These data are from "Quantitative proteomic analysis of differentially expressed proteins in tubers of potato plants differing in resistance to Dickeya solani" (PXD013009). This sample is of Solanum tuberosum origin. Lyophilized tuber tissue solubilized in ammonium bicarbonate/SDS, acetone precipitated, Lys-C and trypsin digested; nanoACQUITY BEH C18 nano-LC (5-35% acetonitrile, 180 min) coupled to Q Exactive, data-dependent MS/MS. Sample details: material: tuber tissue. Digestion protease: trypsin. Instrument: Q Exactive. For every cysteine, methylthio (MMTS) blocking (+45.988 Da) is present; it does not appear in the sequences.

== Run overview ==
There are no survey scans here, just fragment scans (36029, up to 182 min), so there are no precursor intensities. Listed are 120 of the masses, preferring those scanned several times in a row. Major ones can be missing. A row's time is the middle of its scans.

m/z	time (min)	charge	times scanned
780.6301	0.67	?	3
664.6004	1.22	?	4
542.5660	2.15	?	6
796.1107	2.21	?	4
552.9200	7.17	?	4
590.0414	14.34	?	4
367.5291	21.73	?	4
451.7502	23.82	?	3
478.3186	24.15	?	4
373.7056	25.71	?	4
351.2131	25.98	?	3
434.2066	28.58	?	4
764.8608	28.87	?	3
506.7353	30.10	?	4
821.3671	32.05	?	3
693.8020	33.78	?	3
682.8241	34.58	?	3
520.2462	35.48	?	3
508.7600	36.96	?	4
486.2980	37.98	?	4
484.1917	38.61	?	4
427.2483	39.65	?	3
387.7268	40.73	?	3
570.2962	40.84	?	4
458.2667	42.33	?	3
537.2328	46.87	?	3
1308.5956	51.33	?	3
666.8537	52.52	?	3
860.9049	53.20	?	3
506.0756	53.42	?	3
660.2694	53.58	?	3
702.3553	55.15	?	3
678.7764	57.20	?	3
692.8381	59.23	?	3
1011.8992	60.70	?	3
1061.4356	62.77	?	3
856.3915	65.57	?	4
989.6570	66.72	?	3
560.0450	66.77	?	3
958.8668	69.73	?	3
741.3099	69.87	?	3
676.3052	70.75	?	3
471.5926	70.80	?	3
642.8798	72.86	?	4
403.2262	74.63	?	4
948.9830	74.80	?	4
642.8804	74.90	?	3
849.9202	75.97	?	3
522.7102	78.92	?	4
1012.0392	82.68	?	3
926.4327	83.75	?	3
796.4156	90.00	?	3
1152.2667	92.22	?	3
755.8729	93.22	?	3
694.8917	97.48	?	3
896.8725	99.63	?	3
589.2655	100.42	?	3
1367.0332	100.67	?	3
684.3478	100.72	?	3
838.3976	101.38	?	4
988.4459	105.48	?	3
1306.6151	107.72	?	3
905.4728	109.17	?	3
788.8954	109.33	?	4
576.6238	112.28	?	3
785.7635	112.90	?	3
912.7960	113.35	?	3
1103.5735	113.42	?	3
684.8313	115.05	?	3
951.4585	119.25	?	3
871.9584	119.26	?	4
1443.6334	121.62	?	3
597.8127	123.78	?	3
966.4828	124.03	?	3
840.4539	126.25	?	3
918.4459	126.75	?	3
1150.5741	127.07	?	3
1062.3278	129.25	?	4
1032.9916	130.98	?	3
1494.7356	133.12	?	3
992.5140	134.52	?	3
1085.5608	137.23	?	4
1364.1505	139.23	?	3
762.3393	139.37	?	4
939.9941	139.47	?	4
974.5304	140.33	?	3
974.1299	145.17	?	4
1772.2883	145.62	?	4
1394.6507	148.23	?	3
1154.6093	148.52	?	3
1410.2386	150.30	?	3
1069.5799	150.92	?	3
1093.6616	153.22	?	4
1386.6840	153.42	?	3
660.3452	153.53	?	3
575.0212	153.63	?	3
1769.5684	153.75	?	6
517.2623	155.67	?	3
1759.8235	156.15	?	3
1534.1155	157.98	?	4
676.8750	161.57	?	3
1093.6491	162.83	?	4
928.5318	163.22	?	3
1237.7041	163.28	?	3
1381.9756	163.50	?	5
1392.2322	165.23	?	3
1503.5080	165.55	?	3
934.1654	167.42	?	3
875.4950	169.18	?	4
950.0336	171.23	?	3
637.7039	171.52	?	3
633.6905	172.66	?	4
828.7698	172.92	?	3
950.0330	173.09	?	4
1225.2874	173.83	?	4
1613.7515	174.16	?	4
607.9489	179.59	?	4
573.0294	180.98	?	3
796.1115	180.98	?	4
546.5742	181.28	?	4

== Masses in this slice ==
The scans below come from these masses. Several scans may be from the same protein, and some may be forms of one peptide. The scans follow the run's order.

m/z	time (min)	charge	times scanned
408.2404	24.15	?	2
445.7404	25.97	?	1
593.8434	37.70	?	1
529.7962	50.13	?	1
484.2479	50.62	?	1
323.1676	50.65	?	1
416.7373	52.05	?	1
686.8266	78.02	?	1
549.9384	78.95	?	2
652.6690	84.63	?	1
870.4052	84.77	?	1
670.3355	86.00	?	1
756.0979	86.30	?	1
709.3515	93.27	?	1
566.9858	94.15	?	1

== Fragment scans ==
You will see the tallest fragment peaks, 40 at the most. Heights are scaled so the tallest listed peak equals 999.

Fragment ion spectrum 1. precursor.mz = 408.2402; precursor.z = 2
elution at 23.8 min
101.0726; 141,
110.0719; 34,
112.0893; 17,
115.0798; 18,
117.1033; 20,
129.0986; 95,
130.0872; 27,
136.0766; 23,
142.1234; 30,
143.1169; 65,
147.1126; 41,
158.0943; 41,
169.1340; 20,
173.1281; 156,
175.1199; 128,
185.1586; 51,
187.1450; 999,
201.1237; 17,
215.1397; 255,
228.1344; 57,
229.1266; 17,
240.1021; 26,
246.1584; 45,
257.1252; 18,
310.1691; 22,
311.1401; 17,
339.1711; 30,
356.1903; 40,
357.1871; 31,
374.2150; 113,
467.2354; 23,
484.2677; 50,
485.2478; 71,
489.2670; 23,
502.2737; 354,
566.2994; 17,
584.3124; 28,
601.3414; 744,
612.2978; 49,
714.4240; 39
Fragment ions: [(175.12, "y(1)+"), (246.16, "y(2)+"), (374.22, "y(3)+"), (502.27, "y(4)+"), (601.34, "y(5)+"), (714.42, "y(6)+"), (215.14, "b(2)+"), (158.09, "y(1)-NH3+"), (229.13, "y(2)-NH3+"), (357.19, "y(3)-NH3+"), (485.25, "y(4)-NH3+"), (584.31, "y(5)-NH3+"), (187.15, "a(2)+"), (228.13, "int VQ"), (257.13, "int QQ"), (356.19, "int VQQ"), (101.07, "imm(Q)")]
Best hit: TLVQQAR
P(correct): 0.99

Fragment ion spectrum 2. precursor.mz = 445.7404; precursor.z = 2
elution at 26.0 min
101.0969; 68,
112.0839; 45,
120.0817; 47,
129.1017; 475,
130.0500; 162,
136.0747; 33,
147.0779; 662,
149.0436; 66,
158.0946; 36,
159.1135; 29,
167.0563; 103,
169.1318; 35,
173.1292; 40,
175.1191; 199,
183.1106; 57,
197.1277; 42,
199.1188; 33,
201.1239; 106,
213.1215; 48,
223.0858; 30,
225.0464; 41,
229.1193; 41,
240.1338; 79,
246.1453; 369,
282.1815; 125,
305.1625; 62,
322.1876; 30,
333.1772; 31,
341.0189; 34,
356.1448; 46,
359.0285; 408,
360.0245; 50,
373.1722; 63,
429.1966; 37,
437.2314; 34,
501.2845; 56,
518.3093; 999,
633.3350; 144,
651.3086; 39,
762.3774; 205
Fragment ions: [(175.12, "y(1)+"), (322.19, "y(2)+"), (518.31, "y(4)+"), (633.34, "y(5)+"), (762.38, "y(6)+"), (373.17, "b(3)+"), (158.09, "y(1)-NH3+"), (305.16, "y(2)-NH3+"), (501.28, "y(4)-NH3+"), (240.13, "b(2)-H2O+"), (356.14, "b(3)-NH3+"), (437.23, "parent-NH3++"), (120.08, "imm(F)")]
Best hit: KEDPVFR
P(correct): 0.99

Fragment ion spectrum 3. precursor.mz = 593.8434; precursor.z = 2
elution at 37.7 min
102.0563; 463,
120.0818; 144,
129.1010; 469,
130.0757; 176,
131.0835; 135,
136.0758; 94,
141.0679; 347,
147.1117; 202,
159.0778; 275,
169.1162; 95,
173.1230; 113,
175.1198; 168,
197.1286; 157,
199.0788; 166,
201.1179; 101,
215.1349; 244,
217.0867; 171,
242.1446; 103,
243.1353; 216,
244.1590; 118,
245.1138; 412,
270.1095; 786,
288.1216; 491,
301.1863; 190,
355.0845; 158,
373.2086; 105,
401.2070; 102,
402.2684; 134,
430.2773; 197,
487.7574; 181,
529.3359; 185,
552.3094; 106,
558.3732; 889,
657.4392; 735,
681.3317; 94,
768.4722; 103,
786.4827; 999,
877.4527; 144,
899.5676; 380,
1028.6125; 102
Fragment ions: [(147.11, "y(1)+"), (558.37, "y(5)+"), (657.44, "y(6)+"), (786.48, "y(7)+"), (899.57, "y(8)+"), (1028.61, "y(9)+"), (159.08, "b(2)+"), (288.12, "b(3)+"), (401.21, "b(4)+"), (129.10, "y(1)-H2O+"), (768.47, "y(7)-H2O+"), (141.07, "b(2)-H2O+"), (270.11, "b(3)-H2O+"), (131.08, "a(2)+"), (373.21, "a(4)+"), (243.14, "int EI"), (102.06, "imm(E)")]
Best hit: ASEIEVGVVRK
P(correct): 0.99

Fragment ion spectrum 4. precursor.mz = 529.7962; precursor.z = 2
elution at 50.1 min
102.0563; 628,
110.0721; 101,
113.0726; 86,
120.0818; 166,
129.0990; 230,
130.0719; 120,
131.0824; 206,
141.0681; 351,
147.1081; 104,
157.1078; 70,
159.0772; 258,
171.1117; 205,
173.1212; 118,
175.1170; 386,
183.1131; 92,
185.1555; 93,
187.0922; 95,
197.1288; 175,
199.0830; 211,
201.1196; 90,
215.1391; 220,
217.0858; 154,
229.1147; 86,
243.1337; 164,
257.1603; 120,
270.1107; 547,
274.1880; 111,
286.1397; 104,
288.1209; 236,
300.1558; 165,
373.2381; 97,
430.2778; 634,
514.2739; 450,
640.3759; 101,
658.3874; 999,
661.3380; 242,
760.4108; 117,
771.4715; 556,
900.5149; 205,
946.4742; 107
Relative to scan 3, this peptide measures about 128.09 Da lighter. Shared peaks include that scan's b(2)+ and b(3)+. Shifted by that mass: that scan's y(5)+ to 430.28 (y(4)+ here), y(7)+ to 658.39 (y(6)+ here), y(8)+ to 771.47 (y(7)+ here), y(9)+ to 900.51 (y(8)+ here).
Fragment ions: [(175.12, "y(1)+"), (274.19, "y(2)+"), (430.28, "y(4)+"), (658.39, "y(6)+"), (771.47, "y(7)+"), (900.51, "y(8)+"), (159.08, "b(2)+"), (288.12, "b(3)+"), (157.11, "y(1)-H2O+"), (257.16, "y(2)-NH3+"), (640.38, "y(6)-H2O+"), (141.07, "b(2)-H2O+"), (270.11, "b(3)-H2O+"), (131.08, "a(2)+"), (215.14, "int EI-CO"), (243.13, "int EI"), (286.14, "int EVG"), (102.06, "imm(E)")]
Best hit: ASEIEVGVVR
P(correct): 0.99
Likely interfering peptide: LGEVFPGNAR/2 at m/z 530.28, with b(2)+ 171.11, b(3)+ 300.16, y(5)+ 514.27, y(6)+ 661.34, y(7)+ 760.41, y(9)+ 946.47

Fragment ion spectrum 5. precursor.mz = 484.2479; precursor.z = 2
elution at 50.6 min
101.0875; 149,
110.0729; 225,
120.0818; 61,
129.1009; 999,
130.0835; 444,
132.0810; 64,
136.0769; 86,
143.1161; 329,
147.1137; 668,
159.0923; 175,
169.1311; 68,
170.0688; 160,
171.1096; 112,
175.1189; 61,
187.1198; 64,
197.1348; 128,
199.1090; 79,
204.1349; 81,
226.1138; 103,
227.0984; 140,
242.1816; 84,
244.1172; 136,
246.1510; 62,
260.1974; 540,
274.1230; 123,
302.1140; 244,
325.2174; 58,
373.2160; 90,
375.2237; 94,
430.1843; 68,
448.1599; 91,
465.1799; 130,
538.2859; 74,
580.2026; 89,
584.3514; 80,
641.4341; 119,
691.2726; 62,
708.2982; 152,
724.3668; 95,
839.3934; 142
Fragment ions: [(147.11, "y(1)+"), (260.20, "y(2)+"), (375.22, "y(3)+"), (538.29, "y(4)+"), (724.37, "y(5)+"), (839.39, "y(6)+"), (708.30, "b(5)+"), (129.10, "y(1)-H2O+"), (691.27, "b(5)-NH3+"), (465.18, "int DWY"), (580.20, "int DWYD"), (136.08, "imm(Y)"), (159.09, "imm(W)")]
Best hit: KDWYDIK
P(correct): 0.99

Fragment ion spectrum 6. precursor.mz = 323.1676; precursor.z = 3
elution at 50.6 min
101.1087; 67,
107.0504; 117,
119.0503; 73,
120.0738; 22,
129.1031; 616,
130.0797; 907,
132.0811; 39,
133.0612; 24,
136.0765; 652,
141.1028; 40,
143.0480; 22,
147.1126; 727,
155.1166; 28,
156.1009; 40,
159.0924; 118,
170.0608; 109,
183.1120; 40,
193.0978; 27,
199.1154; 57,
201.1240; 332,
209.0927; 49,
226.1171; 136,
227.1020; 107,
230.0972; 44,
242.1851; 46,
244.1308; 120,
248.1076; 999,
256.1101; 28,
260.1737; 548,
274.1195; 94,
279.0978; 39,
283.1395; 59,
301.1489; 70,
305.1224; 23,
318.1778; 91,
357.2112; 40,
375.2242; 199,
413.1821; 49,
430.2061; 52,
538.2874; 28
Same neutral mass as scan 5, in a different charge state and at about the same time. Shared peaks include that scan's y(1)+, y(3)+ and y(4)+.
Fragment ions: [(147.11, "y(1)+"), (375.22, "y(3)+"), (538.29, "y(4)+"), (244.13, "b(2)+"), (430.21, "b(3)+"), (129.10, "y(1)-H2O+"), (242.19, "y(2)-H2O+"), (357.21, "y(3)-H2O+"), (226.12, "b(2)-H2O+"), (227.10, "b(2)-NH3+"), (413.18, "b(3)-NH3+"), (101.11, "a(1)+"), (136.08, "imm(Y)"), (159.09, "imm(W)")]
Best hit: KDWYDIK
P(correct): 0.95

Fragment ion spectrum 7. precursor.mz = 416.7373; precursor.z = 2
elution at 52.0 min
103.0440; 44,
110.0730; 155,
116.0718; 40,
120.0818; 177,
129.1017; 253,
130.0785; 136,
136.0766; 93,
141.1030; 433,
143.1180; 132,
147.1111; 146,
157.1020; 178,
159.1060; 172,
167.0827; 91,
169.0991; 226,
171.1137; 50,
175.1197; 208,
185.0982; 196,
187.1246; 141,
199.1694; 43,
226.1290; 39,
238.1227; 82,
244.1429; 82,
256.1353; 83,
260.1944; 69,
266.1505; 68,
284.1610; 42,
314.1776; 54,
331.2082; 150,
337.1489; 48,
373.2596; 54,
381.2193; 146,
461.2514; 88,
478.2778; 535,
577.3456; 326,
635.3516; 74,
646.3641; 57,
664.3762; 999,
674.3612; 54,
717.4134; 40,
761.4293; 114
Fragment ions: [(175.12, "y(1)+"), (331.21, "y(3)+"), (478.28, "y(4)+"), (577.35, "y(5)+"), (664.38, "y(6)+"), (761.43, "y(7)+"), (381.22, "y(7)++"), (169.10, "b(2)+"), (314.18, "y(3)-NH3+"), (461.25, "y(4)-NH3+"), (646.36, "y(6)-H2O+"), (238.12, "b(3)-H2O+"), (141.10, "a(2)+"), (266.15, "int PSV-H2O"), (284.16, "int PSV"), (120.08, "imm(F)")]
Best hit: APSVFGVR
P(correct): 0.99

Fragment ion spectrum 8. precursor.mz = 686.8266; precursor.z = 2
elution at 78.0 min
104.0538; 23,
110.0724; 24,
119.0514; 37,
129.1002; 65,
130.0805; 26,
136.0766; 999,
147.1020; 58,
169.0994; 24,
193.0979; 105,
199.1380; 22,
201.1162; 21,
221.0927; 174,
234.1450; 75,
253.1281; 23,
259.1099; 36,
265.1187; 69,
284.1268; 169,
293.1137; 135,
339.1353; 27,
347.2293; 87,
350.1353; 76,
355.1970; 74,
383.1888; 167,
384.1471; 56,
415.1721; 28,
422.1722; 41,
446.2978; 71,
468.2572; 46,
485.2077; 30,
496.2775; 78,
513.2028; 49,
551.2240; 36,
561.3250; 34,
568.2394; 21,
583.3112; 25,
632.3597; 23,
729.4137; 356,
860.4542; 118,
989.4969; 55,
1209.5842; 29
Fragment ions: [(234.15, "y(2)+"), (347.23, "y(3)+"), (446.30, "y(4)+"), (561.33, "y(5)+"), (632.36, "y(6)+"), (729.41, "y(7)+"), (860.45, "y(8)+"), (989.50, "y(9)+"), (1209.58, "y(11)+"), (221.09, "b(2)+"), (513.20, "b(4)+"), (193.10, "a(2)+"), (265.12, "int YE-CO"), (284.13, "int PAD"), (293.11, "int YE"), (350.14, "int GYE"), (496.28, "int PADVL"), (583.31, "int PADVLS"), (104.05, "imm(M)"), (136.08, "imm(Y)")]
Best hit: YGYEMPADVLSK
P(correct): 0.99

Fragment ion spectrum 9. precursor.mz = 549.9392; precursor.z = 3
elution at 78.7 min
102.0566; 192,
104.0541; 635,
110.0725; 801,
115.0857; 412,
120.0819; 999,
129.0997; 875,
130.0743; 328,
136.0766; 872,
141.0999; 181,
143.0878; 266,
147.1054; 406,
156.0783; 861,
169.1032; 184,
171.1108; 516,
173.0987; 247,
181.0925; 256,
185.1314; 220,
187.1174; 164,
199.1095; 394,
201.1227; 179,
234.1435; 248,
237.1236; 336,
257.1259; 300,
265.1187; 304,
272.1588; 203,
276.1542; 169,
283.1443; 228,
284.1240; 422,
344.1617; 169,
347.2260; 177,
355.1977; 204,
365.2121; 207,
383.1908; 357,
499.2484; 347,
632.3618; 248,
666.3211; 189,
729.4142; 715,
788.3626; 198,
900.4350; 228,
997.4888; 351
Compared with scan 8, this peptide measures about 275.16 Da heavier. Recurring here: scan 8's y(2)+, y(3)+, y(6)+ and y(7)+. Shifted by that mass: scan 8's b(4)+ to 788.36 (b(6)+ here).
Fragment ions: [(234.14, "y(2)+"), (347.23, "y(3)+"), (632.36, "y(6)+"), (729.41, "y(7)+"), (365.21, "y(7)++"), (788.36, "b(6)+"), (272.16, "y(5)-H2O++"), (130.07, "b(2)-NH3++"), (284.12, "int PAD"), (383.19, "int PADV"), (102.06, "imm(E)"), (104.05, "imm(M)"), (120.08, "imm(F)"), (136.08, "imm(Y)")]
Best hit: FKYGYEMPADVLSK
P(correct): 0.75

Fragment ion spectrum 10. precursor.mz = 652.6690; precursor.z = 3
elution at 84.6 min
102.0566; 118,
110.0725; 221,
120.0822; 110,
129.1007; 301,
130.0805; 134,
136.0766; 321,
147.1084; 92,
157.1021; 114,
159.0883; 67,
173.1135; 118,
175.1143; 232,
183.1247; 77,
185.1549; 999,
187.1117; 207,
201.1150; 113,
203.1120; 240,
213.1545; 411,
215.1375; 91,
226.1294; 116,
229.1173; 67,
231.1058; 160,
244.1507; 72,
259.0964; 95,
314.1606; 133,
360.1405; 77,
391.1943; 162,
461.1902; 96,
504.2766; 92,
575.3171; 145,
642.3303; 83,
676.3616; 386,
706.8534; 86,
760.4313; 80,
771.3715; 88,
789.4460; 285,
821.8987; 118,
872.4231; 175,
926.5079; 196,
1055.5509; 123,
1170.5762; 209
Fragment ions: [(391.19, "y(3)+"), (504.28, "y(4)+"), (575.32, "y(5)+"), (676.36, "y(6)+"), (789.45, "y(7)+"), (926.51, "y(8)+"), (1055.55, "y(9)+"), (1170.58, "y(10)+"), (642.33, "y(11)++"), (706.85, "y(12)++"), (771.37, "y(13)++"), (821.90, "y(14)++"), (872.42, "y(15)++"), (360.14, "int TEE"), (461.19, "int TTEE"), (110.07, "imm(H)")]
Best hit: VLTTEEIDEHLTAISER
P(correct): 0.99

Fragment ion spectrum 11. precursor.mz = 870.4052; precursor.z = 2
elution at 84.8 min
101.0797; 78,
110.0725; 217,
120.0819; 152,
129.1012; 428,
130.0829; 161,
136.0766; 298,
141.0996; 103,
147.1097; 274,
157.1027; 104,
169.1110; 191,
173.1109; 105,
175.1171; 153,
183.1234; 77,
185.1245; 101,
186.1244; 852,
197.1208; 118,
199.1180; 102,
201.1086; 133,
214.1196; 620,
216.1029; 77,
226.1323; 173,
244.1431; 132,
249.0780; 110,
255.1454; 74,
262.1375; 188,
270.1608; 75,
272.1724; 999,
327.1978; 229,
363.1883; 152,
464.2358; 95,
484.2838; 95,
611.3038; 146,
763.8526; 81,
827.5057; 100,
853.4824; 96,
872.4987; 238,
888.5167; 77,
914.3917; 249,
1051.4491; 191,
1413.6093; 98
Fragment ions: [(262.14, "y(2)+"), (363.19, "y(3)+"), (464.24, "y(4)+"), (611.30, "y(5)+"), (914.39, "y(8)+"), (1051.45, "y(9)+"), (1413.61, "y(12)+"), (763.85, "y(13)++"), (214.12, "b(2)+"), (327.20, "b(3)+"), (129.10, "y(1)-H2O+"), (186.12, "a(2)+"), (110.07, "imm(H)"), (120.08, "imm(F)")]
Best hit: NVLTNFHGMDFTTDK
P(correct): 0.99

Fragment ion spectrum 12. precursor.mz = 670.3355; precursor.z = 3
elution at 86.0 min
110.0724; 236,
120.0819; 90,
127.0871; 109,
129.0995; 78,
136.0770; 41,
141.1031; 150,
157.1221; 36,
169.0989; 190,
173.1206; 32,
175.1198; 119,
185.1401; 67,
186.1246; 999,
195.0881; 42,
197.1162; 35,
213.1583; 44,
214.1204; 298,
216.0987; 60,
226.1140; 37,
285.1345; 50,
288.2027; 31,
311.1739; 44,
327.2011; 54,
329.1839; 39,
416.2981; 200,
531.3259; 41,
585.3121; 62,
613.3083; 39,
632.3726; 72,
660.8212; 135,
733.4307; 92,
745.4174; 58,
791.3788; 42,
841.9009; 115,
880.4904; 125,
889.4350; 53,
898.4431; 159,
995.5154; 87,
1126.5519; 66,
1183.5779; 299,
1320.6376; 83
Compared with scan 11, this peptide measures about 269.19 Da heavier. The peaks in common include that scan's b(2)+ and b(3)+. Moved by the same mass: scan 11's y(2)+ to 531.33 (y(4)+ here), y(3)+ to 632.37 (y(5)+ here), y(5)+ to 880.49 (y(7)+ here), y(8)+ to 1183.58 (y(10)+ here), y(9)+ to 1320.64 (y(11)+ here).
Fragment ions: [(175.12, "y(1)+"), (288.20, "y(2)+"), (416.30, "y(3)+"), (531.33, "y(4)+"), (632.37, "y(5)+"), (880.49, "y(7)+"), (995.52, "y(8)+"), (1126.55, "y(9)+"), (1183.58, "y(10)+"), (1320.64, "y(11)+"), (660.82, "y(11)++"), (791.38, "y(13)++"), (841.90, "y(14)++"), (898.44, "y(15)++"), (214.12, "b(2)+"), (327.20, "b(3)+"), (889.44, "y(15)-H2O++"), (186.12, "a(2)+"), (195.09, "int HG"), (213.16, "int VL"), (216.10, "int TN"), (285.13, "int FH"), (311.17, "int LTN-H2O"), (329.18, "int LTN"), (110.07, "imm(H)"), (120.08, "imm(F)")]
Best hit: NVLTNFHGMDFTTDKLR
P(correct): 0.99

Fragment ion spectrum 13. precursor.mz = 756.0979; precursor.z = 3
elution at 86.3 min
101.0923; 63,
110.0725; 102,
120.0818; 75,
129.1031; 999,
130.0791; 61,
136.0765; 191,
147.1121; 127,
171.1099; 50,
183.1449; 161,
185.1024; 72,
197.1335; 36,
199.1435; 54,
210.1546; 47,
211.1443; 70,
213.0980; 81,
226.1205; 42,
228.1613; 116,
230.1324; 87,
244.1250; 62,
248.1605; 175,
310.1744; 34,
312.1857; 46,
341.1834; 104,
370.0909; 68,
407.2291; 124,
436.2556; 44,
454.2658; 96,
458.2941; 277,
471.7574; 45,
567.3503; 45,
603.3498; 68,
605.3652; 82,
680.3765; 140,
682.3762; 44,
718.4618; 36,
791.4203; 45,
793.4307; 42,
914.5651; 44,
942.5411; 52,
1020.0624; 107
Fragment ions: [(147.11, "y(1)+"), (248.16, "y(2)+"), (458.29, "y(4)+"), (605.37, "y(5)+"), (942.54, "y(8)+"), (793.43, "y(14)++"), (1020.06, "y(18)++"), (680.38, "y(18)+++"), (129.10, "y(1)-H2O+"), (211.14, "b(2)-NH3+"), (341.18, "int PDK"), (454.27, "int PDKL"), (567.35, "int PDKLL"), (682.38, "int PDKLLD"), (110.07, "imm(H)"), (120.08, "imm(F)")]
Best hit: KVPDKLLDQTSVSHLFPITK
P(correct): 0.90

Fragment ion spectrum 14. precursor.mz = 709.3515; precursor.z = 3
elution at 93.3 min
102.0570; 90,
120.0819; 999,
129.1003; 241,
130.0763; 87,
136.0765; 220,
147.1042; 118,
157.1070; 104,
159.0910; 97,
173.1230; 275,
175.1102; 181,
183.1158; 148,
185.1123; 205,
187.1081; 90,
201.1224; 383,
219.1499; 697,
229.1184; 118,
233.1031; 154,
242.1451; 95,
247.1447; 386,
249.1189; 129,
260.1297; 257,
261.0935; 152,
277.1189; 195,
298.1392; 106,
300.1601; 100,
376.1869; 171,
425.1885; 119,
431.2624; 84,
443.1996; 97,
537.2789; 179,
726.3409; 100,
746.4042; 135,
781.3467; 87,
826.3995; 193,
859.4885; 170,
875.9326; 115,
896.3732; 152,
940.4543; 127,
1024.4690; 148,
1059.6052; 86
Fragment ions: [(537.28, "y(4)+"), (781.35, "y(6)+"), (896.37, "y(7)+"), (1024.47, "y(8)+"), (726.34, "y(12)++"), (826.40, "y(14)++"), (875.93, "y(15)++"), (940.45, "y(16)++"), (247.14, "b(2)+"), (376.19, "b(3)+"), (746.40, "b(7)+"), (157.11, "y(1)-H2O+"), (219.15, "a(2)+"), (187.11, "int VS"), (201.12, "int SL"), (229.12, "int EV"), (277.12, "int FE"), (120.08, "imm(F)"), (136.08, "imm(Y)")]
Best hit: VFEVSLADLQKDEDQAYR
P(correct): 0.99

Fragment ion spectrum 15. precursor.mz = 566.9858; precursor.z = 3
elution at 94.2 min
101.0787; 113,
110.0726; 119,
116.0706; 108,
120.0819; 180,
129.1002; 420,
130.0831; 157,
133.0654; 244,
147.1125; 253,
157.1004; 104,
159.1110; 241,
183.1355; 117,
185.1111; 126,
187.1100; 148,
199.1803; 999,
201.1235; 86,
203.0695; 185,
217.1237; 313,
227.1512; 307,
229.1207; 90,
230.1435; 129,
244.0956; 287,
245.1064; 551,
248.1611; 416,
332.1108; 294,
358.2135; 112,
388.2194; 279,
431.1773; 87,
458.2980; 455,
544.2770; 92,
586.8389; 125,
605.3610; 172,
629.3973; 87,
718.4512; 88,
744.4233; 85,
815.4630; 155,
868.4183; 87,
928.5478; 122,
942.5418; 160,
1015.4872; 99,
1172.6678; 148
Compared with scan 13, the neutral mass is about 567.34 Da lighter. Shared peaks include that scan's y(1)+, y(2)+, y(4)+, y(5)+ and y(8)+.
Fragment ions: [(147.11, "y(1)+"), (248.16, "y(2)+"), (458.30, "y(4)+"), (605.36, "y(5)+"), (718.45, "y(6)+"), (942.54, "y(8)+"), (116.07, "y(2)-NH3++"), (199.18, "a(2)+"), (358.21, "int LFP"), (110.07, "imm(H)"), (120.08, "imm(F)")]
Best hit: LLDQTSVSHLFPITK
P(correct): 0.90

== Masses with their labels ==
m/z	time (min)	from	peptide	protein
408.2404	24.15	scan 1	TLVQQAR	Proteasome subunit alpha type (A0ABQ7W3B0)
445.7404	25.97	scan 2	KEDPVFR	Proteasome subunit alpha type (A0ABQ7W3B0)
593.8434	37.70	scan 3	ASEIEVGVVRK	Proteasome subunit alpha type (A0ABQ7W3B0)
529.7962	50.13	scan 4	ASEIEVGVVR	Proteasome subunit alpha type (A0ABQ7W3B0)
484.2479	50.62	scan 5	KDWYDIK	Small ribosomal subunit protein eS1 (A0ABQ7UJI2)
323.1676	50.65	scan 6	KDWYDIK	Small ribosomal subunit protein eS1 (A0ABQ7UJI2)
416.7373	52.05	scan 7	APSVFGVR	a variant or close relative of Small ribosomal subunit protein eS1 (A0ABQ7UJI2)
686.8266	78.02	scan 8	YGYEMPADVLSK	Proteasome subunit alpha type (A0ABQ7W3B0)
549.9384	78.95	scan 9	FKYGYEMPADVLSK (uncertain)	Proteasome subunit alpha type (A0ABQ7W3B0), if the peptide is right
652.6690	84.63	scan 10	VLTTEEIDEHLTAISER	Proteasome subunit alpha type (A0ABQ7W3B0)
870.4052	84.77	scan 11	NVLTNFHGMDFTTDK	Small ribosomal subunit protein eS1 (A0ABQ7UJI2)
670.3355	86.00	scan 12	NVLTNFHGMDFTTDKLR	Small ribosomal subunit protein eS1 (A0ABQ7UJI2)
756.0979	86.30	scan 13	KVPDKLLDQTSVSHLFPITK	Proteasome subunit alpha type (A0ABQ7W3B0)
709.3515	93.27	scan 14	VFEVSLADLQKDEDQAYR	Small ribosomal subunit protein eS1 (A0ABQ7UJI2)
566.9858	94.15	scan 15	LLDQTSVSHLFPITK	Proteasome subunit alpha type (A0ABQ7W3B0)

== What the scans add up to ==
- Scans 1, 2, 3, 4, 8, 10, 13 and 15: 8 peptides of Proteasome subunit alpha type (KY290_011454, A0ABQ7W3B0). These scans cover residues 55-74, 89-95, 105-116 and 212-245 of its 246 residues. Scan 9 may belong here too.
- Scans 5, 6, 7, 11, 12 and 14: 5 peptides of Small ribosomal subunit protein eS1 (KY290_029006, A0ABQ7UJI2) or of its close relatives.